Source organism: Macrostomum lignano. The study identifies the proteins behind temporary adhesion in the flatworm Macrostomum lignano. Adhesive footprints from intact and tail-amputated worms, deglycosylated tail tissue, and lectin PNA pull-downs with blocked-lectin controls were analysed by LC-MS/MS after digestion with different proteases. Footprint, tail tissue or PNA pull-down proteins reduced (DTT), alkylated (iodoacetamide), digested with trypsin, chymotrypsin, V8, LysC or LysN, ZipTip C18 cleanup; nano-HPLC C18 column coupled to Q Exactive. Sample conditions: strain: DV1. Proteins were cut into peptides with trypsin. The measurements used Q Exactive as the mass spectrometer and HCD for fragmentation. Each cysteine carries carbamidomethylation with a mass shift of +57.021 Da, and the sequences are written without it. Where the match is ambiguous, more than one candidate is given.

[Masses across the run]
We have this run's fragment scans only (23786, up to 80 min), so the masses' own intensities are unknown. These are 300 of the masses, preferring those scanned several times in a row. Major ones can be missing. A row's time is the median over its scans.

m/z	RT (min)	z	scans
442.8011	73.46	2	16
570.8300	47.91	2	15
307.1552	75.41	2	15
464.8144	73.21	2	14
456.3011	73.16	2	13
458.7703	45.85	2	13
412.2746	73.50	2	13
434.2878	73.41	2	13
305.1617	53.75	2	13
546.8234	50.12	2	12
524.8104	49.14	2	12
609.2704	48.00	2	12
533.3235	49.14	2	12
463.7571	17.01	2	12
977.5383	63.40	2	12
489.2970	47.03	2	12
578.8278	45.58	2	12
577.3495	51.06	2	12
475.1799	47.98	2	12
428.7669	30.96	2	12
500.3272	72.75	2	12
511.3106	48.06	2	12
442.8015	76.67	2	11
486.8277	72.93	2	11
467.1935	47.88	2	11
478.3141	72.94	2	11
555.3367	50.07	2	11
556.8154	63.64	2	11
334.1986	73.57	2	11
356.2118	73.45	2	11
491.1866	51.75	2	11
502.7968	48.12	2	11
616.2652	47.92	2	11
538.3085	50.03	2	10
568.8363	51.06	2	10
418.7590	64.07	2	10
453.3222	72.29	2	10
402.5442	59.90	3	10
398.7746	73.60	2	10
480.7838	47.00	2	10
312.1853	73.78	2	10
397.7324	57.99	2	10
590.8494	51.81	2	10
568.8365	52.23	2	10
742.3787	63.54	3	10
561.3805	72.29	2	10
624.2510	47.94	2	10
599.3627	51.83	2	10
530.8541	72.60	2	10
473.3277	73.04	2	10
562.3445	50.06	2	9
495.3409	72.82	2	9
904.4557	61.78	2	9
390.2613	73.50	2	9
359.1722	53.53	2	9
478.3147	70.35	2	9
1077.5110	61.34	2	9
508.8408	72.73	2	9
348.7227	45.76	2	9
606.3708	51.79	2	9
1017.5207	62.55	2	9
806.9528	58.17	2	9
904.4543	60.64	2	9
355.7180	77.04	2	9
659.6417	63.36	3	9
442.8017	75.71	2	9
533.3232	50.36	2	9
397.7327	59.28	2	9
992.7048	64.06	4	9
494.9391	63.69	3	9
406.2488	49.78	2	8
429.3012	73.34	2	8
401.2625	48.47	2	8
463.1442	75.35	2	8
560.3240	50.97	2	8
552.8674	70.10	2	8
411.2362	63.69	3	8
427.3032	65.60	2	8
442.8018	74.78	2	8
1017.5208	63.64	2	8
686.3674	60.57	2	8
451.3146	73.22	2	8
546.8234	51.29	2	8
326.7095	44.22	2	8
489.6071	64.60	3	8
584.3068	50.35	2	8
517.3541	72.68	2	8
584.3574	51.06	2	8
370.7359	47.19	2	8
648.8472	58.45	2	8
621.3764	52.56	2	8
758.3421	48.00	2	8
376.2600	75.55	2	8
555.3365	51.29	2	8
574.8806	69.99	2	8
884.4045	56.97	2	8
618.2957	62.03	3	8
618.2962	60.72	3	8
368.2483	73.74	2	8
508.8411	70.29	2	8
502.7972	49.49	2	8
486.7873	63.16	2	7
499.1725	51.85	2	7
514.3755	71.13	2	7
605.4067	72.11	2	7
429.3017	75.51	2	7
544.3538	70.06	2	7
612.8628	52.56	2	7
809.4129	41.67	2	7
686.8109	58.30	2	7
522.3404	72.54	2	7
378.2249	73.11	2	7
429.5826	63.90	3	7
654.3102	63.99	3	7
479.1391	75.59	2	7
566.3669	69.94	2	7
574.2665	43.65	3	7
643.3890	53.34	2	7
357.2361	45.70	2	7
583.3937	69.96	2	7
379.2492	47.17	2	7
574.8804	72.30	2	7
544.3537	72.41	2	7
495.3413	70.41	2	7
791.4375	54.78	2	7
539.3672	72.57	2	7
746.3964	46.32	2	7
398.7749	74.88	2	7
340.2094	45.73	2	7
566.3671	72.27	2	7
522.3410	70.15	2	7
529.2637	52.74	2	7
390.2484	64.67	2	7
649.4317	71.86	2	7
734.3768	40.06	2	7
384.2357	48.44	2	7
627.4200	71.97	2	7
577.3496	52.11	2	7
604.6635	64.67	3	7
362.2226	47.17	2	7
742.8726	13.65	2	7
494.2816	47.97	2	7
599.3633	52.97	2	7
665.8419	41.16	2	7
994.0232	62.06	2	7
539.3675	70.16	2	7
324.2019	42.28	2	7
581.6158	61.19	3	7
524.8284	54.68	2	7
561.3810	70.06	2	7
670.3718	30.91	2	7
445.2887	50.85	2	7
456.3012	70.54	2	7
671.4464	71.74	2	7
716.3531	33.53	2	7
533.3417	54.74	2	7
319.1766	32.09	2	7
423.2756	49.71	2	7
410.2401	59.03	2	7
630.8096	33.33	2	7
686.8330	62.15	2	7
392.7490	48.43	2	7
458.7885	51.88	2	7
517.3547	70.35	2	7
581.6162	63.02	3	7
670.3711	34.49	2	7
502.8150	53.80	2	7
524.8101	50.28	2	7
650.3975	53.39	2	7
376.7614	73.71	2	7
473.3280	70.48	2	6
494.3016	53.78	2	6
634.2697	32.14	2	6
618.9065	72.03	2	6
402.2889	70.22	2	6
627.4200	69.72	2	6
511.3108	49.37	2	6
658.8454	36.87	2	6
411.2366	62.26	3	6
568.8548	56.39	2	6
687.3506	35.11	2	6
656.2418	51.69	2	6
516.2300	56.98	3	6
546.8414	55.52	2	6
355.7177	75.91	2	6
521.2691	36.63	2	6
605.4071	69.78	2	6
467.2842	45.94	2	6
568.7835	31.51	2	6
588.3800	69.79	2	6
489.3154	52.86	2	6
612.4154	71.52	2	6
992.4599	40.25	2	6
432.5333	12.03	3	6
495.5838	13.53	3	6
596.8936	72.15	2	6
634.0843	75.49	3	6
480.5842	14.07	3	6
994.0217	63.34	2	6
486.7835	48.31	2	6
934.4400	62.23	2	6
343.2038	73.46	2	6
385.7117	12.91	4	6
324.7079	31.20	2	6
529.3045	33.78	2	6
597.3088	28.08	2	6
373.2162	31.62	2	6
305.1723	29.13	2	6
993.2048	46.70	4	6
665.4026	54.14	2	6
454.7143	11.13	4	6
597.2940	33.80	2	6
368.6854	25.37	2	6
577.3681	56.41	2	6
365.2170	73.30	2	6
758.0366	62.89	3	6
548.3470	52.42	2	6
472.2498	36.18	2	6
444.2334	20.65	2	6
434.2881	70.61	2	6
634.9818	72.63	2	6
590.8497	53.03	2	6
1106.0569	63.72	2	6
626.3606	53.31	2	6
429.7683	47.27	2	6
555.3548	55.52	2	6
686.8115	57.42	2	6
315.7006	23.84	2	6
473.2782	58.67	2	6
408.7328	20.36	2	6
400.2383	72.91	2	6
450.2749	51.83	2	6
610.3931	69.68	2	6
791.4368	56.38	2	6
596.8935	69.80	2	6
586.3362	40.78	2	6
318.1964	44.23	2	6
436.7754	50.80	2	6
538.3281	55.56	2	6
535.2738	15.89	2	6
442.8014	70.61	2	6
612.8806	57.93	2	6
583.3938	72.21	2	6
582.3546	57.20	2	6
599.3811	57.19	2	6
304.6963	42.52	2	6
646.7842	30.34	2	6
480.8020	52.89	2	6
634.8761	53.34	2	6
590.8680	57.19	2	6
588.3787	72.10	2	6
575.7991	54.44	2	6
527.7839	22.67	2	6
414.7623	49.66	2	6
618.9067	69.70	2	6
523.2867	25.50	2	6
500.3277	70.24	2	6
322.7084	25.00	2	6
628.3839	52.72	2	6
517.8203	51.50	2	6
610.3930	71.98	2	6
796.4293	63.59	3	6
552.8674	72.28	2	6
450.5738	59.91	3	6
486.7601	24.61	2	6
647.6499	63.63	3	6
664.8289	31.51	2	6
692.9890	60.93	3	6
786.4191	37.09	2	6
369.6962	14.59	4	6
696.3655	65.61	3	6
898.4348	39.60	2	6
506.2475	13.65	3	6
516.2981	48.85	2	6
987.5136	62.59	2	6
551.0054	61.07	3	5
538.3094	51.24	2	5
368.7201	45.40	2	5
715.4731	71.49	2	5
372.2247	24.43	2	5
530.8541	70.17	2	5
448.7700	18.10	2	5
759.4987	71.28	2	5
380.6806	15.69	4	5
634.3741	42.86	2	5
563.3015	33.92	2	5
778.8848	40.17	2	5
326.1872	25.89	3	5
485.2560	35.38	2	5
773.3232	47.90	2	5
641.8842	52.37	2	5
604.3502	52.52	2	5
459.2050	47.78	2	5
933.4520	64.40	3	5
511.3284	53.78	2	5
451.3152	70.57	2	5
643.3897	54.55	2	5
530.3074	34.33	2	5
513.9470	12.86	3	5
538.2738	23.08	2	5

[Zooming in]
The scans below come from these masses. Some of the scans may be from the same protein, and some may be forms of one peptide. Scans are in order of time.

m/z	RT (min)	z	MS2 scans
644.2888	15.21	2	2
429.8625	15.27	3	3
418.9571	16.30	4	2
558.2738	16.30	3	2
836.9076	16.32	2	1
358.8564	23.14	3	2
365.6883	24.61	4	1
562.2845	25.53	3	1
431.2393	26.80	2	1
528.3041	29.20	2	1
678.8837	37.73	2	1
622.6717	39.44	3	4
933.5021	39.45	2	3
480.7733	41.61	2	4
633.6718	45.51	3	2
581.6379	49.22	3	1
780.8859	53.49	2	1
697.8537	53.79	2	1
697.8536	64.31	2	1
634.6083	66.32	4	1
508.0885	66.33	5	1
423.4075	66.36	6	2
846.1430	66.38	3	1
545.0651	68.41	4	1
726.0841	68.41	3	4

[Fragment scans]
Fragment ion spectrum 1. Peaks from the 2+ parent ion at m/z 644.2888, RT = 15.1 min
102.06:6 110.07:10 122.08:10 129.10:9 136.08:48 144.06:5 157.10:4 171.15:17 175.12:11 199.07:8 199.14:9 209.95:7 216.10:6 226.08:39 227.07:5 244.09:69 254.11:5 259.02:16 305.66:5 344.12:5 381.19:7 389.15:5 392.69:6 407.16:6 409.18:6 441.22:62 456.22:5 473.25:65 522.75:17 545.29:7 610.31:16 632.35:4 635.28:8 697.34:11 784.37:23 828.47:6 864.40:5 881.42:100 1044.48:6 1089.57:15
Fragment annotation:
- y1, 175.12
- y4, 473.25
- y5, 610.31
- y5(2+), 305.66
- y6, 697.34
- y7, 784.37
- y7(2+), 392.69
- y8, 881.42
- y8(2+), 441.22
- y9, 1044.48
- y9(2+), 522.75
- b2, 244.09
- b3, 407.16
- y4-NH3, 456.22
- y8-NH3, 864.40
- b2-H2O, 226.08
- b2-NH3, 227.07
- b3-H2O, 389.15
- a1, 102.06
- a2, 216.10
- prec-H2O(2+), 635.28
- int(PSSH), 409.18
- Imm-H, 110.07
- Imm-Y, 136.08
Sequences that fit:
* ENYPSSHPNSR (0.99)
Protein: Uncharacterized protein (BOX15_Mlig007627g1, A0A267ENW8)

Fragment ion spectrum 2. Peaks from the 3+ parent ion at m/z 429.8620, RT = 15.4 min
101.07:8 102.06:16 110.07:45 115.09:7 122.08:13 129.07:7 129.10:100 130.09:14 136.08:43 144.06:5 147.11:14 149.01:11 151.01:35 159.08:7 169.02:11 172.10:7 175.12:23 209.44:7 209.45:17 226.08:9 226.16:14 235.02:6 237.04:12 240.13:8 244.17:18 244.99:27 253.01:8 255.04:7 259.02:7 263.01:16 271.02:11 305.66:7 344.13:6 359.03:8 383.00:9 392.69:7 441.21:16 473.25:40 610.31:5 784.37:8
The same neutral mass as scan 1, at another charge and at about the same time. The peaks in common include that scan's y1, y4, y5, y5(2+), y7, y7(2+) and y8(2+).
Fragment annotation:
- y1, 175.12
- y4, 473.25
- y5, 610.31
- y5(2+), 305.66
- y7, 784.37
- y7(2+), 392.69
- y8(2+), 441.21
- b2-H2O, 226.08
- a1, 102.06
- Imm-H, 110.07
- Imm-Y, 136.08
Sequences that fit:
* ENYPSSHPNSR (0.99)
Protein: Uncharacterized protein (BOX15_Mlig007627g1, A0A267ENW8)

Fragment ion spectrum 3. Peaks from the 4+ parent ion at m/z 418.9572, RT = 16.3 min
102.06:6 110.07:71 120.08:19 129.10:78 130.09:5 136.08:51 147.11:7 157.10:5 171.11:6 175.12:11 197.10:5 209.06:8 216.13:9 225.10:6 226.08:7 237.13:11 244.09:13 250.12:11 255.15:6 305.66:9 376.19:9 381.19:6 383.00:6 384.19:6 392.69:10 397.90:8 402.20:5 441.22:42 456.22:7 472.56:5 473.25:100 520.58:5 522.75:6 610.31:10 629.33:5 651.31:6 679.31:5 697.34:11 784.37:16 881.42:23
Against scan 2, the neutral mass is about 385.24 Da heavier. The peaks in common include that scan's y1, y4, y5, y5(2+), y7, y7(2+) and y8(2+).
Fragment annotation:
- y1, 175.12
- y3, 376.19
- y4, 473.25
- y4(2+), 237.13
- y5, 610.31
- y5(2+), 305.66
- y6, 697.34
- y7, 784.37
- y7(2+), 392.69
- y8, 881.42
- y8(2+), 441.22
- y9(2+), 522.75
- y12(3+), 472.56
- y14(3+), 520.58
- b2, 171.11
- b6, 629.33
- y4-NH3, 456.22
- int(SH-CO), 197.10
- int(SK), 216.13
- int(SH), 225.10
- int(EN-H2O), 226.08
- int(EN), 244.09
- int(GSKE), 402.20
- Imm-E, 102.06
- Imm-H, 110.07
- Imm-Y, 136.08
Sequences that fit:
* IGSKENYPSSHPNSR (0.99)
Protein: Uncharacterized protein (BOX15_Mlig007627g1, A0A267ENW8)

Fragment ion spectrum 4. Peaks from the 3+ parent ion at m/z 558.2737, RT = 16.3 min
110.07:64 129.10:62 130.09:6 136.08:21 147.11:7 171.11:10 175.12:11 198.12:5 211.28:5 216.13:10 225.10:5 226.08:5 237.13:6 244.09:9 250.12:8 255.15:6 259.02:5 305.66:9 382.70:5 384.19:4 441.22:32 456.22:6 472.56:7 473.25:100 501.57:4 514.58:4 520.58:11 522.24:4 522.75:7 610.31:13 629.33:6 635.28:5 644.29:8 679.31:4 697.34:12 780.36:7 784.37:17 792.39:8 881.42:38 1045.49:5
The same neutral mass as scan 3, in a different charge state and at about the same time. The peaks in common include scan 3's y5(2+), y6, y7, y8, y8(2+), y9(2+), y12(3+) and y14(3+).
Fragment annotation:
- y1, 175.12
- y4, 473.25
- y4(2+), 237.13
- y5, 610.31
- y5(2+), 305.66
- y6, 697.34
- y7, 784.37
- y8, 881.42
- y8(2+), 441.22
- y9(2+), 522.75
- y11(2+), 644.29
- y12(3+), 472.56
- y13(3+), 501.57
- y14(2+), 780.36
- y14(3+), 520.58
- b2, 171.11
- b6, 629.33
- b7, 792.39
- y4-NH3, 456.22
- y11-H2O(2+), 635.28
- b10-H2O, 1045.49
- int(SK-H2O), 198.12
- int(SK), 216.13
- int(SH), 225.10
- int(EN-H2O), 226.08
- int(EN), 244.09
- Imm-H, 110.07
- Imm-Y, 136.08
Sequences that fit:
* IGSKENYPSSHPNSR (0.99)
Protein: Uncharacterized protein (BOX15_Mlig007627g1, A0A267ENW8)

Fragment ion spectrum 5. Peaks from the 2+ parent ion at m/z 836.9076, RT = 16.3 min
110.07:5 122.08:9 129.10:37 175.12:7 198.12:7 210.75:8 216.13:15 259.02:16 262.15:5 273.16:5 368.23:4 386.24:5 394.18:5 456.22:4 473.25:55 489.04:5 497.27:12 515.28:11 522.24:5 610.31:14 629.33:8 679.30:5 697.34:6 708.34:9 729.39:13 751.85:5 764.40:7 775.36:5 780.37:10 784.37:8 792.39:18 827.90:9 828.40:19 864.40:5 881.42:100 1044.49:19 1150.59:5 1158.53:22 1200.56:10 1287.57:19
The same neutral mass as scan 3, at another charge and at about the same time. The peaks in common include scan 3's b6, y1, y4, y5, y6, y7 and y8.
Fragment annotation:
- y1, 175.12
- y2, 262.15
- y4, 473.25
- y5, 610.31
- y6, 697.34
- y7, 784.37
- y8, 881.42
- y9, 1044.49
- y10, 1158.53
- y11, 1287.57
- y12(2+), 708.34
- y13(2+), 751.85
- y14(2+), 780.37
- b4, 386.24
- b5, 515.28
- b6, 629.33
- b7, 792.39
- b11, 1200.56
- y4-NH3, 456.22
- y8-NH3, 864.40
- b4-H2O, 368.23
- b5-H2O, 497.27
- b7-NH3, 775.36
- a7, 764.40
- prec-H2O(2+), 827.90
- prec-NH3(2+), 828.40
- int(SK-H2O), 198.12
- int(SK), 216.13
- int(GSK), 273.16
- Imm-H, 110.07
Sequences that fit:
* IGSKENYPSSHPNSR (0.99)
Protein: Uncharacterized protein (BOX15_Mlig007627g1, A0A267ENW8)

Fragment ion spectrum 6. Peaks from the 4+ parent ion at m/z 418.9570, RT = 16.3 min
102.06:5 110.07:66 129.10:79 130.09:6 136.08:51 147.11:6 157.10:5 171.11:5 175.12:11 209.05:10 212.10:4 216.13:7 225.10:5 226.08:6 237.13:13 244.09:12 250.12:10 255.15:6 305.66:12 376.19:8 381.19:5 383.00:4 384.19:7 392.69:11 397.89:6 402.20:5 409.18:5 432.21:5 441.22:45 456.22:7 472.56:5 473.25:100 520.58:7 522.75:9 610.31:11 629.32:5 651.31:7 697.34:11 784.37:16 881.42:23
The same neutral mass as scan 4, in a different charge state and at about the same time. Shared peaks include that scan's y5(2+), y6, y7, y8, y8(2+), y9(2+), y12(3+) and y14(3+).
Fragment annotation:
- y1, 175.12
- y3, 376.19
- y4, 473.25
- y4(2+), 237.13
- y5, 610.31
- y5(2+), 305.66
- y6, 697.34
- y7, 784.37
- y7(2+), 392.69
- y8, 881.42
- y8(2+), 441.22
- y9(2+), 522.75
- y12(3+), 472.56
- y14(3+), 520.58
- b2, 171.11
- b6, 629.32
- y4-NH3, 456.22
- y8-H2O(2+), 432.21
- int(PN), 212.10
- int(SK), 216.13
- int(SH), 225.10
- int(EN-H2O), 226.08
- int(EN), 244.09
- int(GSKE), 402.20
- int(PSSH), 409.18
- Imm-E, 102.06
- Imm-H, 110.07
- Imm-Y, 136.08
Sequences that fit:
* IGSKENYPSSHPNSR (0.99)
Protein: Uncharacterized protein (BOX15_Mlig007627g1, A0A267ENW8)

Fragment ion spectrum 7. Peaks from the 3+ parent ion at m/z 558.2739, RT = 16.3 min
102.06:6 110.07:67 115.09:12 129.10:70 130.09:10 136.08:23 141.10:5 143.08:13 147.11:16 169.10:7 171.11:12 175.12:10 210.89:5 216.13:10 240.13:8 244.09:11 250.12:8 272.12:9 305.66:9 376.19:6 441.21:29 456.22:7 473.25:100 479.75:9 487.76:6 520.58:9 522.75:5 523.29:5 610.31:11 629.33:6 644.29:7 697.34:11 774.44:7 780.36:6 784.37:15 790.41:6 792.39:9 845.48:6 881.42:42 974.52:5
Same neutral mass as scan 3, at another charge and at about the same time. The peaks in common include that scan's y5, y5(2+), y6, y7, y8, y8(2+), y9(2+) and y14(3+).
Fragment annotation:
- y1, 175.12
- y3, 376.19
- y4, 473.25
- y5, 610.31
- y5(2+), 305.66
- y6, 697.34
- y7, 784.37
- y8, 881.42
- y8(2+), 441.21
- y9(2+), 522.75
- y11(2+), 644.29
- y14(2+), 780.36
- y14(3+), 520.58
- b2, 171.11
- b6, 629.33
- b7, 792.39
- y4-NH3, 456.22
- b3-H2O, 240.13
- int(SK), 216.13
- int(EN), 244.09
- int(PSS), 272.12
- Imm-E, 102.06
- Imm-H, 110.07
- Imm-Y, 136.08
Sequences that fit:
* IGSKENYPSSHPNSR (0.99)
Protein: Uncharacterized protein (BOX15_Mlig007627g1, A0A267ENW8)

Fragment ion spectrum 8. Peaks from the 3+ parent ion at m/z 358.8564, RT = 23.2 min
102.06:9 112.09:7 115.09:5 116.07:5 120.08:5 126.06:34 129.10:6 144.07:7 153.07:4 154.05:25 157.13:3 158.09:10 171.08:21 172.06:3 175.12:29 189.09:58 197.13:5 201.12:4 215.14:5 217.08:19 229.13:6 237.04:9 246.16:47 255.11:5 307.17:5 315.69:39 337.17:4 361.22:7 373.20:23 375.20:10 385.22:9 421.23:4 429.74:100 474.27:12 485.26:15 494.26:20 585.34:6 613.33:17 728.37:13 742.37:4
Fragment annotation:
- y1, 175.12
- y2, 246.16
- y3, 375.20
- y4, 474.27
- y5(2+), 315.69
- y6(2+), 373.20
- y7(2+), 429.74
- y8(2+), 494.26
- b2, 217.08
- y1-NH3, 158.09
- y2-NH3, 229.13
- y5-NH3(2+), 307.17
- y6-NH3, 728.37
- y7-NH3(2+), 421.23
- y8-H2O(2+), 485.26
- a2, 189.09
- int(LDR), 385.22
- Imm-E, 102.06
- Imm-R-NH3, 112.09
Sequences that fit:
* SELDRVEAR (0.99)
Protein: Uncharacterized protein (BOX15_Mlig007627g1, A0A267ENW8)

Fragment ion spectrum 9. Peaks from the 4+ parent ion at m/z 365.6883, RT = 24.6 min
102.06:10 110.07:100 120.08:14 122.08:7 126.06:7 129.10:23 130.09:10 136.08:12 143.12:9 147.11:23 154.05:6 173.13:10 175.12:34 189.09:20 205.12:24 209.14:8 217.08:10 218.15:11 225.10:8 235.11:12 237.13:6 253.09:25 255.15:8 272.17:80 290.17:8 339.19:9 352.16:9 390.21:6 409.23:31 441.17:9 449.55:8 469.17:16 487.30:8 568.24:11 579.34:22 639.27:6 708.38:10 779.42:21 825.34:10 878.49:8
Fragment annotation:
- y1, 175.12
- y2, 272.17
- y3, 409.23
- y3(2+), 205.12
- y5, 579.34
- y5(2+), 290.17
- y6, 708.38
- y7, 779.42
- y7(2+), 390.21
- y8, 878.49
- y9(3+), 339.19
- y12(3+), 449.55
- y2-NH3, 255.15
- a2, 173.13
- int(SE-CO), 189.09
- int(HV-CO), 209.14
- int(SE), 217.08
- int(DH-CO), 225.10
- int(HV), 237.13
- int(DH), 253.09
- int(DHV), 352.16
- int(SEDH), 469.17
- Imm-E, 102.06
- Imm-H, 110.07
Sequences that fit:
* LSEDHVAEGLHPR (0.99)
Protein: Methionine aminopeptidase 2 (A0A1I8FXI6)

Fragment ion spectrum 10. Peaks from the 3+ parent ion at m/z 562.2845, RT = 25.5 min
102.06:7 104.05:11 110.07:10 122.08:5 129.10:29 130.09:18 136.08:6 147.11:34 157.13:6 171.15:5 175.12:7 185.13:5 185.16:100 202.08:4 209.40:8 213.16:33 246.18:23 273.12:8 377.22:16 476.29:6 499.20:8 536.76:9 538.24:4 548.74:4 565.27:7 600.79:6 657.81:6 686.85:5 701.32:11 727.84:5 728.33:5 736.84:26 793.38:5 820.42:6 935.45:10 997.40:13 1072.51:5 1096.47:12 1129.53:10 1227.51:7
Fragment annotation:
- y1, 147.11
- y2, 246.18
- y3, 377.22
- y4, 476.29
- y7, 820.42
- y8, 935.45
- y9, 1072.51
- y9(2+), 536.76
- y10, 1129.53
- y10(2+), 565.27
- y11(2+), 600.79
- y12(2+), 657.81
- y13(2+), 701.32
- y14(2+), 736.84
- y15(2+), 793.38
- b2, 213.16
- y1-H2O, 129.10
- y1-NH3, 130.09
- y14-H2O(2+), 727.84
- y14-NH3(2+), 728.33
- a2, 185.16
- int(LA-CO), 157.13
- int(LA), 185.13
- int(SN), 202.08
- int(ASN), 273.12
- Imm-E, 102.06
- Imm-M, 104.05
- Imm-H, 110.07
Sequences that fit:
* VLASNAGHDSQEVMVK (0.99)
Protein: Methionine aminopeptidase 2 (A0A1I8FXI6)

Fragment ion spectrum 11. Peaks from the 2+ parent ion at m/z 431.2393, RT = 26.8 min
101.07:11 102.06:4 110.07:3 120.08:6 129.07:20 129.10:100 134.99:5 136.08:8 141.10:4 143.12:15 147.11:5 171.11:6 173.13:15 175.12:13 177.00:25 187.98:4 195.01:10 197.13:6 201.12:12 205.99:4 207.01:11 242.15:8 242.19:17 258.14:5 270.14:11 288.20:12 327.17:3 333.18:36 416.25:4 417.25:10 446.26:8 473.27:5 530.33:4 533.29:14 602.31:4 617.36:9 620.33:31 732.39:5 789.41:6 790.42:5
Fragment annotation:
- y3, 333.18
- y4, 446.26
- y5, 533.29
- y6, 620.33
- y8, 790.42
- b2, 129.07
- b3, 242.15
- y5-H2O(2+), 258.14
- y6-H2O, 602.31
- a2, 101.07
- int(SSLK), 416.25
- Imm-E, 102.06
Sequences that fit:
* AGLSSLKGE (0.99)
Protein: Methionine aminopeptidase 2 (A0A1I8FXI6)
Probably co-isolated: AGDSIEIR, charge 2, m/z 430.73; its peaks: y1 175.12, y2 288.20, y3 417.25, y4 530.33, y5 617.36, y6 732.39, y7 789.41

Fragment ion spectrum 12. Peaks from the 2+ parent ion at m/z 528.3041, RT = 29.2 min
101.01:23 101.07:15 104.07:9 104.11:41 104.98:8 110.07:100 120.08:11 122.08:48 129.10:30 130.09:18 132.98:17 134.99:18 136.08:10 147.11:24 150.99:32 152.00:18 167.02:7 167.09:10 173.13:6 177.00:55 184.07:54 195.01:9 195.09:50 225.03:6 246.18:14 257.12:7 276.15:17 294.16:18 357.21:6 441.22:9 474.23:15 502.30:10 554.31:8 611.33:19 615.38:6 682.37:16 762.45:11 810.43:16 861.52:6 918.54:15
Fragment annotation:
- y1, 147.11
- y2, 246.18
- y5, 502.30
- y6, 615.38
- y7, 762.45
- y8, 861.52
- y9, 918.54
- b2, 195.09
- b3, 294.16
- b4, 441.22
- b5, 554.31
- b6, 611.33
- b7, 682.37
- b8, 810.43
- y1-H2O, 129.10
- y1-NH3, 130.09
- y3-NH3, 357.21
- b3-H2O, 276.15
- a2, 167.09
- int(GAQ), 257.12
- Imm-Q, 101.07
- Imm-H, 110.07
- Imm-F, 120.08
Sequences that fit:
* HGVFLGAQVK (0.99)
Protein: Uncharacterized protein (BOX15_Mlig007627g1, A0A267ENW8)

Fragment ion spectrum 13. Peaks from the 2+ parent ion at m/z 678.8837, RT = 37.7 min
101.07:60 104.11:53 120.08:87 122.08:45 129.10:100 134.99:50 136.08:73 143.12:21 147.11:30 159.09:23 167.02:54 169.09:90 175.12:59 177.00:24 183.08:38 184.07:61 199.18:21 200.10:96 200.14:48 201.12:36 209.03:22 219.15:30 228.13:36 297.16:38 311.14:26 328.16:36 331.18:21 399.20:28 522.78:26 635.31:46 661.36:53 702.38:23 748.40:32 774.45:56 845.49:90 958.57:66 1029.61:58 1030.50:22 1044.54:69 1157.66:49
Fragment annotation:
- y1, 175.12
- y6, 661.36
- y7, 774.45
- y8, 845.49
- y9, 958.57
- y10, 1029.61
- y11, 1157.66
- b2, 200.10
- b3, 328.16
- b4, 399.20
- b2-NH3, 183.08
- b3-NH3, 311.14
- Imm-Q, 101.07
Sequences that fit:
* AQQALAINITASR (0.99)
Protein: Methionine aminopeptidase 2 (A0A1I8FXI6)

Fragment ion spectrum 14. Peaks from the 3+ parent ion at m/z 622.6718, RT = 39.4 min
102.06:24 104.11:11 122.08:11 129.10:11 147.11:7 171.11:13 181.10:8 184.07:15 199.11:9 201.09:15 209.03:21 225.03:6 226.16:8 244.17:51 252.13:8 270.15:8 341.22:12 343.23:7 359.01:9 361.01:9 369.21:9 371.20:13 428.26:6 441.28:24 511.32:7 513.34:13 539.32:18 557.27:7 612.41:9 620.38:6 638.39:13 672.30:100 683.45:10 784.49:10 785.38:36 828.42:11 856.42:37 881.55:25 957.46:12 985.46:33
Fragment annotation:
- y1, 147.11
- y2, 244.17
- y3, 343.23
- y5, 513.34
- y6, 612.41
- y7, 683.45
- y8, 784.49
- y9, 881.55
- y9(2+), 441.28
- b3, 371.20
- b5, 557.27
- b6, 672.30
- b7, 785.38
- b8, 856.42
- b9, 985.46
- y1-H2O, 129.10
- y2-H2O, 226.16
- a8, 828.42
- a9, 957.46
- int(AV), 171.11
- int(PT-H2O), 181.10
- int(PT), 199.11
- int(AE), 201.09
- int(PTA-H2O), 252.13
- int(PTA), 270.15
- int(AVGL), 341.22
- int(PTAV), 369.21
- int(PTAVGL), 539.32
- Imm-E, 102.06
Sequences that fit:
* RVDGEDIAEPTAVGLVPK (0.99)
Protein: Uncharacterized protein (BOX15_Mlig007627g1, A0A267ENW8)

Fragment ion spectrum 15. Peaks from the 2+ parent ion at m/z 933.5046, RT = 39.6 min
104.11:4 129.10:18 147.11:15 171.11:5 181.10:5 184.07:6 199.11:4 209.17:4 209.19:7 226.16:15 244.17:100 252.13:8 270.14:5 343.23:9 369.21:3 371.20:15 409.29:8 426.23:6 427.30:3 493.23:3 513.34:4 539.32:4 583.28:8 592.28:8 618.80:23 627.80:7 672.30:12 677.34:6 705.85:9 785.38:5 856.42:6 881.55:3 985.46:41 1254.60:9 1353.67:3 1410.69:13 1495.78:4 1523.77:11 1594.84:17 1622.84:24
The same neutral mass as scan 14, at another charge and at about the same time. Shared peaks include scan 14's b7, b8, b9, y1, y2, y3, y5 and y9.
Fragment annotation:
- y1, 147.11
- y2, 244.17
- y3, 343.23
- y5, 513.34
- y9, 881.55
- b3, 371.20
- b6, 672.30
- b7, 785.38
- b8, 856.42
- b9, 985.46
- b9(2+), 493.23
- b11(2+), 592.28
- b12, 1254.60
- b12(2+), 627.80
- b13, 1353.67
- b13(2+), 677.34
- b14, 1410.69
- b14(2+), 705.85
- b15, 1523.77
- b16, 1622.84
- y1-H2O, 129.10
- y2-H2O, 226.16
- b11-H2O(2+), 583.28
- b12-H2O(2+), 618.80
- a15, 1495.78
- a16, 1594.84
- int(AV), 171.11
- int(PT-H2O), 181.10
- int(PT), 199.11
- int(PTA-H2O), 252.13
- int(PTA), 270.14
- int(PTAV), 369.21
- int(PTAVG), 426.23
- int(PTAVGL), 539.32
Sequences that fit:
* RVDGEDIAEPTAVGLVPK (0.99)
Protein: Uncharacterized protein (BOX15_Mlig007627g1, A0A267ENW8)

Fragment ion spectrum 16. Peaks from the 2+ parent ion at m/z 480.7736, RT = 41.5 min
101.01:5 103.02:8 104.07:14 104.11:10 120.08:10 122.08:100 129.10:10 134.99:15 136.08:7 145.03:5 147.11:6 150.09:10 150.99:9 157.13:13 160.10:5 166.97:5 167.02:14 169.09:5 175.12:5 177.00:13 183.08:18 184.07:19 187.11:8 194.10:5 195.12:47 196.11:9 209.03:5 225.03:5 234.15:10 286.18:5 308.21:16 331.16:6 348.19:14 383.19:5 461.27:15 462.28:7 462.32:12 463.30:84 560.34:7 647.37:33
Fragment annotation:
- y1, 147.11
- y2, 234.15
- y3, 348.19
- y4, 461.27
- y5, 560.34
- y6, 647.37
- y1-H2O, 129.10
- y3-NH3, 331.16
- b2-H2O, 183.08
- b4-H2O, 383.19
- a3, 286.18
Sequences that fit:
* [Acetyl]-SAISVLNSK (0.99)
Protein: Methionine aminopeptidase 2 (A0A1I8FXI6)

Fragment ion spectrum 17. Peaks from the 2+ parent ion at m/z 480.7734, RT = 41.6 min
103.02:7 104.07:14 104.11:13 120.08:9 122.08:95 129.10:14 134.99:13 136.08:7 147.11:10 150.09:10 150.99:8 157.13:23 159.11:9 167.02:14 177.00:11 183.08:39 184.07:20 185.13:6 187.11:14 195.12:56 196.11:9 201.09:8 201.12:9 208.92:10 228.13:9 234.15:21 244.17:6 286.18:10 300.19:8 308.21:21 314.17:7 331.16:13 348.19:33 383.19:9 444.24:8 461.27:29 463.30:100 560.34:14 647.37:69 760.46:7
Same precursor as scan 16 and at about the same time. Recurring here: scan 16's y1, y2, y3, y4, y5 and y6.
Fragment annotation:
- y1, 147.11
- y2, 234.15
- y3, 348.19
- y4, 461.27
- y5, 560.34
- y6, 647.37
- y7, 760.46
- b2, 201.09
- b3, 314.17
- y1-H2O, 129.10
- y3-NH3, 331.16
- y4-NH3, 444.24
- b2-H2O, 183.08
- b4-H2O, 383.19
- a3, 286.18
- int(ISV), 300.19
Sequences that fit:
* [Acetyl]-SAISVLNSK (0.99)
Protein: Methionine aminopeptidase 2 (A0A1I8FXI6)

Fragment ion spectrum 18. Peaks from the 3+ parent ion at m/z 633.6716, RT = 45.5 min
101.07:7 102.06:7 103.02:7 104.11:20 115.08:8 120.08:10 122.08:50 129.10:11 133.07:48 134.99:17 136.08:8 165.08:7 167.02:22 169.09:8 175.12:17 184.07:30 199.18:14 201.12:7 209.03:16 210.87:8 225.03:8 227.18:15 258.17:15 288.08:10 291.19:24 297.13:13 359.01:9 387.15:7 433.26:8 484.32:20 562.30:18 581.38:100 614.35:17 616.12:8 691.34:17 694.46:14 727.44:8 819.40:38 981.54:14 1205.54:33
Fragment annotation:
- y1, 175.12
- y4, 484.32
- y5, 581.38
- y5(2+), 291.19
- y6, 694.46
- y9, 981.54
- b3, 433.26
- b4, 562.30
- b5, 691.34
- b6, 819.40
- b10, 1205.54
- int(GDD), 288.08
- int(EEQ), 387.15
- Imm-Q, 101.07
- Imm-E, 102.06
- Imm-Y, 136.08
Sequences that fit:
* RYLEEQVGDDIPPVLR (0.99)
Protein: Uncharacterized protein (BOX15_Mlig007627g1, A0A267ENW8)

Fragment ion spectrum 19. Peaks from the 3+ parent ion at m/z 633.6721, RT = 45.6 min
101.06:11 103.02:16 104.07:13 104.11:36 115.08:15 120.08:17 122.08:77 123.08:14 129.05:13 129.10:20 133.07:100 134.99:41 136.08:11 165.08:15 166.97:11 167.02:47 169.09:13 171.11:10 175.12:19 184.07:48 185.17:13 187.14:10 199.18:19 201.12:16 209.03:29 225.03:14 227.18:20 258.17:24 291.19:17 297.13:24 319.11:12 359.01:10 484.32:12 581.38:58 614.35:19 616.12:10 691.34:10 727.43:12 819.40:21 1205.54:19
The same precursor as scan 18 and at about the same time. Shared peaks include scan 18's b5, b6, b10, y1, y4, y5 and y5(2+).
Fragment annotation:
- y1, 175.12
- y4, 484.32
- y5, 581.38
- y5(2+), 291.19
- b5, 691.34
- b6, 819.40
- b10, 1205.54
- Imm-Y, 136.08
Sequences that fit:
* RYLEEQVGDDIPPVLR (0.90)
Protein: Uncharacterized protein (BOX15_Mlig007627g1, A0A267ENW8)

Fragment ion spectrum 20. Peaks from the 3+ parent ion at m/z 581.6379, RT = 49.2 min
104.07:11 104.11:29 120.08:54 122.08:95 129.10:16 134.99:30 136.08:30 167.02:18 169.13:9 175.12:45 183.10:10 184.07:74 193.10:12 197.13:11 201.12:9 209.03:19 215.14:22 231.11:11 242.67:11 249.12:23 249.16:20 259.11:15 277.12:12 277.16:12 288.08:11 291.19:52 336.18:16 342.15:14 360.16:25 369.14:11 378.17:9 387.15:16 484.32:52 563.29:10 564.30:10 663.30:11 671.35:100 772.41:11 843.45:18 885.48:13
Against scan 18, the neutral mass is about 156.10 Da lighter. Shared peaks include that scan's y1, y4 and y5(2+). Shifted by that mass: scan 18's b3 to 277.16 (b2 here), b6 to 663.30 (b5 here).
Fragment annotation:
- y1, 175.12
- y4, 484.32
- y4(2+), 242.67
- y5(2+), 291.19
- b2, 277.16
- b5, 663.30
- a2, 249.16
- int(GDD), 288.08
- int(EEQ-H2O), 369.14
- int(EEQ), 387.15
- Imm-Y, 136.08
Sequences that fit:
* YLEEQVGDDIPPVLR (0.90)
Protein: Uncharacterized protein (BOX15_Mlig007627g1, A0A267ENW8)

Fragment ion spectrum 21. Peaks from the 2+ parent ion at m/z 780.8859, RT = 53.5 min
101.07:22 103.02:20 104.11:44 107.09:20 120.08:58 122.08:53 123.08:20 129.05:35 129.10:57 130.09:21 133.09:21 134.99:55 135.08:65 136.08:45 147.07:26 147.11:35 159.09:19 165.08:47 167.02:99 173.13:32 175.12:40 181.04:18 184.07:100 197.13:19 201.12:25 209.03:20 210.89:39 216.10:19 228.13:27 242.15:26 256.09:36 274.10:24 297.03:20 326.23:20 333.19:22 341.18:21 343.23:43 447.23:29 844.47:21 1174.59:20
Fragment annotation:
- y1, 147.11
- y2, 333.19
- y3, 447.23
- y7, 844.47
- y10, 1174.59
- b3, 274.10
- y1-H2O, 129.10
- y1-NH3, 130.09
- b3-H2O, 256.09
- Imm-W, 159.09
Sequences that fit:
* EGSINTDGLNINWK (0.90)
Protein: Uncharacterized protein (BOX15_Mlig007627g1, A0A267ENW8)

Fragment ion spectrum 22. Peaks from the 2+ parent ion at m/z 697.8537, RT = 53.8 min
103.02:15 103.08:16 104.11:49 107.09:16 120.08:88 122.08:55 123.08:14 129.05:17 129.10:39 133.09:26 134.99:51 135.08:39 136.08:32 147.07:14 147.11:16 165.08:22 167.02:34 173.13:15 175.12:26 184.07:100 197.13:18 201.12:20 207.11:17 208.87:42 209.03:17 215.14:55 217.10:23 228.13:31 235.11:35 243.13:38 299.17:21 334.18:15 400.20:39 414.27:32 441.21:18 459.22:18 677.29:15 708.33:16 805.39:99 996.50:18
Fragment annotation:
- y1, 147.11
- y5, 708.33
- y6, 805.39
- b2, 243.13
- y1-H2O, 129.10
- b4-H2O, 459.22
- a2, 215.14
- Imm-F, 120.08
- Imm-Y, 136.08
Sequences that fit:
* ELFSIPPDYWK (0.90)
Protein: Uncharacterized protein (BOX15_Mlig007627g1, A0A267ENW8)

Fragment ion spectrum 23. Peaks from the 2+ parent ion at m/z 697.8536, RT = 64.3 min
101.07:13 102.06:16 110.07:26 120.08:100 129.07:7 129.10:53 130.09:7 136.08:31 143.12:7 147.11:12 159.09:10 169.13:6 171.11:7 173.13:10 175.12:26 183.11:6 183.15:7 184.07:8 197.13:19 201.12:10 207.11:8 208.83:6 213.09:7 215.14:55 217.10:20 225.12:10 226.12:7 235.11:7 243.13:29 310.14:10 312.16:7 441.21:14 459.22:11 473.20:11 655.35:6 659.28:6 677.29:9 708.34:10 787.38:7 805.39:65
The same precursor as scan 22, but 11 min later. The peaks in common include that scan's b2, y1, y5 and y6.
Fragment annotation:
- y1, 147.11
- y5, 708.34
- y6, 805.39
- b2, 243.13
- y1-H2O, 129.10
- y1-NH3, 130.09
- y6-H2O, 787.38
- b2-H2O, 225.12
- b4-H2O, 459.22
- a1, 102.06
- a2, 215.14
- int(SI-CO), 173.13
- int(SI-H2O), 183.11
- int(SI), 201.12
- int(FS-CO), 207.11
- int(PD), 213.09
- int(FS-H2O), 217.10
- int(FS), 235.11
- int(PPD), 310.14
- int(PPDY), 473.20
- int(PPDYW), 659.28
- Imm-F, 120.08
- Imm-Y, 136.08
- Imm-W, 159.09
Sequences that fit:
* ELFSIPPDYWK (0.90)
Protein: Uncharacterized protein (BOX15_Mlig007627g1, A0A267ENW8)

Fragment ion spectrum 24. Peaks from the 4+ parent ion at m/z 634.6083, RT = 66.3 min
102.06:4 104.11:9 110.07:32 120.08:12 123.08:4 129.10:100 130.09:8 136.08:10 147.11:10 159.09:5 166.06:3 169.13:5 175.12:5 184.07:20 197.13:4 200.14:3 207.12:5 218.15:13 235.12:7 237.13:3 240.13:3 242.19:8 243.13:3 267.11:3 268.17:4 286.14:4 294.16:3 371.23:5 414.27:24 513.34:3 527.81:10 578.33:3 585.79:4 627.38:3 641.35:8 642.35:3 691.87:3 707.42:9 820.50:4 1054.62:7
Fragment annotation:
- y1, 147.11
- y2, 218.15
- y4, 414.27
- y5, 513.34
- y7, 707.42
- y8, 820.50
- y10, 1054.62
- y10(2+), 527.81
- b2, 242.19
- b3, 371.23
- b10(2+), 585.79
- b12(2+), 691.87
- y1-H2O, 129.10
- y1-NH3, 130.09
- y2-H2O, 200.14
- int(VP-CO), 169.13
- int(VP), 197.13
- int(PH-CO), 207.12
- int(PH), 235.12
- int(VH), 237.13
- int(EI), 243.13
- int(HE), 267.11
- int(PVA), 268.17
- int(GHV), 294.16
- int(PHIGHV), 641.35
- Imm-E, 102.06
- Imm-H, 110.07
- Imm-F, 120.08
Sequences that fit:
* LKESAFEVHEIVVPHIGHVPVAK (0.99)
Protein: Uncharacterized protein (BOX15_Mlig007627g1, A0A267ENW8)

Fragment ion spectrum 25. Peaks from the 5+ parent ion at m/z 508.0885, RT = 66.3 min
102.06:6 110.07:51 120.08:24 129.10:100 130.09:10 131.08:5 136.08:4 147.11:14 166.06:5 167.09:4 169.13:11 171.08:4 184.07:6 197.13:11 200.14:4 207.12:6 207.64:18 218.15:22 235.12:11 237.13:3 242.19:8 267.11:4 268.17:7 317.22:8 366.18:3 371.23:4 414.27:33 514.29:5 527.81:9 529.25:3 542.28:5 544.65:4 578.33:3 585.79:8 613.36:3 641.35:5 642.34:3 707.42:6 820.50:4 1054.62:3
Fragment annotation:
- y1, 147.11
- y2, 218.15
- y3, 317.22
- y4, 414.27
- y4(2+), 207.64
- y7, 707.42
- y8, 820.50
- y10, 1054.62
- y10(2+), 527.81
- y15(3+), 544.65
- b2, 242.19
- b3, 371.23
- b10(2+), 585.79
- b11(2+), 642.34
- y1-H2O, 129.10
- y1-NH3, 130.09
- y2-H2O, 200.14
- int(VP-CO), 169.13
- int(VP), 197.13
- int(PH-CO), 207.12
- int(PH), 235.12
- int(VH), 237.13
- int(HE), 267.11
- int(PVA), 268.17
- int(EVH), 366.18
- int(PHIGH), 542.28
- int(PHIGHV), 641.35
- Imm-E, 102.06
- Imm-H, 110.07
- Imm-F, 120.08
Sequences that fit:
* LKESAFEVHEIVVPHIGHVPVAK with an M+1 precursor (0.99)
Protein: Uncharacterized protein (BOX15_Mlig007627g1, A0A267ENW8)

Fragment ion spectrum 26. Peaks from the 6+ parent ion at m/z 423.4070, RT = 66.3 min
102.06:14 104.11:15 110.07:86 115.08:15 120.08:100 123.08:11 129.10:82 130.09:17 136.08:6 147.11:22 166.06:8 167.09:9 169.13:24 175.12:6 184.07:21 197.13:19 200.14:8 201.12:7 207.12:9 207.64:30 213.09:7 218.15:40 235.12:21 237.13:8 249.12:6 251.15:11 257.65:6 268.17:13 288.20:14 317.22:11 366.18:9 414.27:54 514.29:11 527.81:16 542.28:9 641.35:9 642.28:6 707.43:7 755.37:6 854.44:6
Same neutral mass as scan 24, at another charge and at about the same time. Shared peaks include that scan's y1, y2, y4 and y10(2+).
Fragment annotation:
- y1, 147.11
- y2, 218.15
- y3, 317.22
- y4, 414.27
- y4(2+), 207.64
- y10(2+), 527.81
- y1-H2O, 129.10
- y1-NH3, 130.09
- y2-H2O, 200.14
- y2-NH3, 201.12
- int(VP-CO), 169.13
- int(VP), 197.13
- int(PH-CO), 207.12
- int(PH), 235.12
- int(VH), 237.13
- int(PVA), 268.17
- int(EVH), 366.18
- int(PHIGH), 542.28
- int(PHIGHV), 641.35
- Imm-E, 102.06
- Imm-H, 110.07
- Imm-F, 120.08
Sequences that fit:
* LKESAFEVHEIVVPHIGHVPVAK (0.90)
Protein: Uncharacterized protein (BOX15_Mlig007627g1, A0A267ENW8)

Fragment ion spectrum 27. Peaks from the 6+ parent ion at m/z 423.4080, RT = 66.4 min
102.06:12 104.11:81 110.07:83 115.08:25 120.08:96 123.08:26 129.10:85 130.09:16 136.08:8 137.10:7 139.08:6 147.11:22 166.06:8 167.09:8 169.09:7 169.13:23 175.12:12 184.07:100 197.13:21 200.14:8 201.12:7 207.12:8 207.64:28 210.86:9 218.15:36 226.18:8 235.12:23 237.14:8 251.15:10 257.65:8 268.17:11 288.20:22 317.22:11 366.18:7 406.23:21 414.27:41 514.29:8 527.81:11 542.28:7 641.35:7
The same neutral mass as scan 24, at another charge and at about the same time. The peaks in common include that scan's y1, y2, y4 and y10(2+).
Fragment annotation:
- y1, 147.11
- y2, 218.15
- y3, 317.22
- y4, 414.27
- y4(2+), 207.64
- y10(2+), 527.81
- y1-H2O, 129.10
- y1-NH3, 130.09
- y2-H2O, 200.14
- y2-NH3, 201.12
- int(PVA), 268.17
- int(EVH), 366.18
- int(PHIGH), 542.28
- int(PHIGHV), 641.35
- Imm-E, 102.06
- Imm-H, 110.07
- Imm-F, 120.08
Sequences that fit:
* LKESAFEVHEIVVPHIGHVPVAK (0.60)
* none of these (0.40)
Protein: Uncharacterized protein (BOX15_Mlig007627g1, A0A267ENW8), if the peptide is right

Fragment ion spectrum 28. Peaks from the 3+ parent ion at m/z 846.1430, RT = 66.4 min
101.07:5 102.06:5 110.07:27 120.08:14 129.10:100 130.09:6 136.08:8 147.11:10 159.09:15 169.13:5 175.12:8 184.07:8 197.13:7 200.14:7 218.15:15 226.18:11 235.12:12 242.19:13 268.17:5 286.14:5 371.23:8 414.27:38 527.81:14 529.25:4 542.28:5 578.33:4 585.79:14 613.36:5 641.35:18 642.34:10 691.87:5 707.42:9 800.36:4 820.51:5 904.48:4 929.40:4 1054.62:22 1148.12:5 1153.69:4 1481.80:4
Fragment annotation:
- y1, 147.11
- y2, 218.15
- y4, 414.27
- y7, 707.42
- y8, 820.51
- y10, 1054.62
- y10(2+), 527.81
- y11, 1153.69
- b2, 242.19
- b3, 371.23
- b8, 904.48
- b10(2+), 585.79
- b11(2+), 642.34
- b12(2+), 691.87
- b13, 1481.80
- y1-H2O, 129.10
- y1-NH3, 130.09
- y2-H2O, 200.14
- int(VP-CO), 169.13
- int(VP), 197.13
- int(PH), 235.12
- int(PVA), 268.17
- int(PHIGH), 542.28
- int(PHIGHV), 641.35
- Imm-E, 102.06
- Imm-H, 110.07
- Imm-F, 120.08
Sequences that fit:
* LKESAFEVHEIVVPHIGHVPVAK with an M+1 precursor (0.99)
Protein: Uncharacterized protein (BOX15_Mlig007627g1, A0A267ENW8)

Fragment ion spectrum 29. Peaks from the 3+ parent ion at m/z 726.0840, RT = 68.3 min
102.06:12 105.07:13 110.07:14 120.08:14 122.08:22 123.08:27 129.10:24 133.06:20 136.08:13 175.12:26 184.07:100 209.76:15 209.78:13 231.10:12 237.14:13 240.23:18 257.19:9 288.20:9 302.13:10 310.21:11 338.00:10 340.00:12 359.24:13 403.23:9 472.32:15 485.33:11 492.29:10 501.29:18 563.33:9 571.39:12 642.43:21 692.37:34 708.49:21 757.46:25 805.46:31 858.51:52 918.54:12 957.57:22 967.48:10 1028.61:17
Fragment annotation:
- y1, 175.12
- y2, 288.20
- y3, 359.24
- y4, 472.32
- y5, 571.39
- y6, 642.43
- y7, 757.46
- y8, 858.51
- y9, 957.57
- y10, 1028.61
- b2, 237.14
- b5, 492.29
- b6, 563.33
- b7, 692.37
- b8, 805.46
- b8(2+), 403.23
- b9, 918.54
- b10-H2O(2+), 501.29
- int(TE), 231.10
- int(TEA), 302.13
- Imm-E, 102.06
- Imm-H, 110.07
Sequences that fit:
* VHAALAELLTEAVTDAVLAIR (0.99)
Protein: Methionine aminopeptidase 2 (A0A1I8FXI6)

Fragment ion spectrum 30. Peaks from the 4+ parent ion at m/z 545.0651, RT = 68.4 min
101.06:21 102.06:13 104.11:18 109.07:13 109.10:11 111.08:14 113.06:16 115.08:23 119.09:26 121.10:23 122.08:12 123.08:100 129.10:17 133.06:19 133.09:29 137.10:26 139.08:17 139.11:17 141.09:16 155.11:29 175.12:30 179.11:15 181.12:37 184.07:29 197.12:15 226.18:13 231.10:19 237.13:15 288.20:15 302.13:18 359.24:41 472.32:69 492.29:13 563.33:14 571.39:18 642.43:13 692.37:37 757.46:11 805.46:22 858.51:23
Fragment annotation:
- y1, 175.12
- y2, 288.20
- y3, 359.24
- y4, 472.32
- y5, 571.39
- y6, 642.43
- y7, 757.46
- y8, 858.51
- b2, 237.13
- b5, 492.29
- b6, 563.33
- b7, 692.37
- b8, 805.46
- int(TEA), 302.13
- Imm-E, 102.06
Sequences that fit:
* VHAALAELLTEAVTDAVLAIR with an M+1 precursor (0.99)
Protein: Methionine aminopeptidase 2 (A0A1I8FXI6)

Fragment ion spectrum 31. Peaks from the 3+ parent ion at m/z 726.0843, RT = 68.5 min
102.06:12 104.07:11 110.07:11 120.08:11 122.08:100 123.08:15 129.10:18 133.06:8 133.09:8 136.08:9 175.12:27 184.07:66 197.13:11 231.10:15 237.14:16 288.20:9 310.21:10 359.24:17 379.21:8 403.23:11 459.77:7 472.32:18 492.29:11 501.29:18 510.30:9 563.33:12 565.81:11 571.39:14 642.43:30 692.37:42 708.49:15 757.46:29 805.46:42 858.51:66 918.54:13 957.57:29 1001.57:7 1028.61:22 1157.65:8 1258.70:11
Same precursor as scan 29 and at about the same time. Recurring here: scan 29's y3, y4, y5, y6, y7, y8, y9 and y10.
Fragment annotation:
- y1, 175.12
- y2, 288.20
- y3, 359.24
- y4, 472.32
- y5, 571.39
- y6, 642.43
- y7, 757.46
- y8, 858.51
- y9, 957.57
- y10, 1028.61
- y11, 1157.65
- y12, 1258.70
- b2, 237.14
- b4, 379.21
- b5, 492.29
- b6, 563.33
- b7, 692.37
- b8, 805.46
- b8(2+), 403.23
- b9, 918.54
- b9(2+), 459.77
- b10(2+), 510.30
- b20(2+), 1001.57
- b10-H2O(2+), 501.29
- b11-H2O(2+), 565.81
- int(TE), 231.10
- Imm-E, 102.06
- Imm-H, 110.07
Sequences that fit:
* VHAALAELLTEAVTDAVLAIR (0.99)
Protein: Methionine aminopeptidase 2 (A0A1I8FXI6)

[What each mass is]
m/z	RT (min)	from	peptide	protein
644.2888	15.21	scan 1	ENYPSSHPNSR	Uncharacterized protein (A0A267ENW8)
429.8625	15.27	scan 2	ENYPSSHPNSR	Uncharacterized protein (A0A267ENW8)
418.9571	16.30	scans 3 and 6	IGSKENYPSSHPNSR	Uncharacterized protein (A0A267ENW8)
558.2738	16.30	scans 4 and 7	IGSKENYPSSHPNSR	Uncharacterized protein (A0A267ENW8)
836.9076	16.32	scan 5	IGSKENYPSSHPNSR	Uncharacterized protein (A0A267ENW8)
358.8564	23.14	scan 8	SELDRVEAR	Uncharacterized protein (A0A267ENW8)
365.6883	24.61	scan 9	LSEDHVAEGLHPR	Methionine aminopeptidase 2 (A0A1I8FXI6)
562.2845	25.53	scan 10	VLASNAGHDSQEVMVK	Methionine aminopeptidase 2 (A0A1I8FXI6)
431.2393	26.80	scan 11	AGLSSLKGE	Methionine aminopeptidase 2 (A0A1I8FXI6)
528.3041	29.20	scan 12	HGVFLGAQVK	Uncharacterized protein (A0A267ENW8)
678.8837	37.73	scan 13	AQQALAINITASR	Methionine aminopeptidase 2 (A0A1I8FXI6)
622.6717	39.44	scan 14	RVDGEDIAEPTAVGLVPK	Uncharacterized protein (A0A267ENW8)
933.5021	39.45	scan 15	RVDGEDIAEPTAVGLVPK	Uncharacterized protein (A0A267ENW8)
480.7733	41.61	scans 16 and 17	[Acetyl]-SAISVLNSK	Methionine aminopeptidase 2 (A0A1I8FXI6)
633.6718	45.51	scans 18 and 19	RYLEEQVGDDIPPVLR	Uncharacterized protein (A0A267ENW8)
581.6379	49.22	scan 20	YLEEQVGDDIPPVLR	Uncharacterized protein (A0A267ENW8)
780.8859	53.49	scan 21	EGSINTDGLNINWK	Uncharacterized protein (A0A267ENW8)
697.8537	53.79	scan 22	ELFSIPPDYWK	Uncharacterized protein (A0A267ENW8)
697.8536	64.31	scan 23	ELFSIPPDYWK	Uncharacterized protein (A0A267ENW8)
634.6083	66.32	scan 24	LKESAFEVHEIVVPHIGHVPVAK	Uncharacterized protein (A0A267ENW8)
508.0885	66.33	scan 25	LKESAFEVHEIVVPHIGHVPVAK with an M+1 precursor	Uncharacterized protein (A0A267ENW8)
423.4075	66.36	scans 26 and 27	LKESAFEVHEIVVPHIGHVPVAK	Uncharacterized protein (A0A267ENW8)
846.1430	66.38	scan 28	LKESAFEVHEIVVPHIGHVPVAK with an M+1 precursor	Uncharacterized protein (A0A267ENW8)
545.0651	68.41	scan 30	VHAALAELLTEAVTDAVLAIR with an M+1 precursor	Methionine aminopeptidase 2 (A0A1I8FXI6)
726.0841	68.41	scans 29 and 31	VHAALAELLTEAVTDAVLAIR	Methionine aminopeptidase 2 (A0A1I8FXI6)

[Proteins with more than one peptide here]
- Scans 1, 2, 3, 4, 5, 6, 7, 8, 12, 14, 15, 18, 19, 20, 21, 22, 23, 24, 25, 26 and 28: 10 peptides of Uncharacterized protein (BOX15_Mlig007627g1, A0A267ENW8). These scans cover residues 4-26, 403-417, 464-473, 554-596 and 604-628 of its 633 residues. Scan 27 may belong here too.
- Scans 9, 10, 11, 13, 16, 17, 29, 30 and 31: 6 peptides of Methionine aminopeptidase 2 (A0A1I8FXI6). These scans cover residues 462-470, 476-488, 565-577, 621-641, 913-928 and 988-996 of its 996 residues.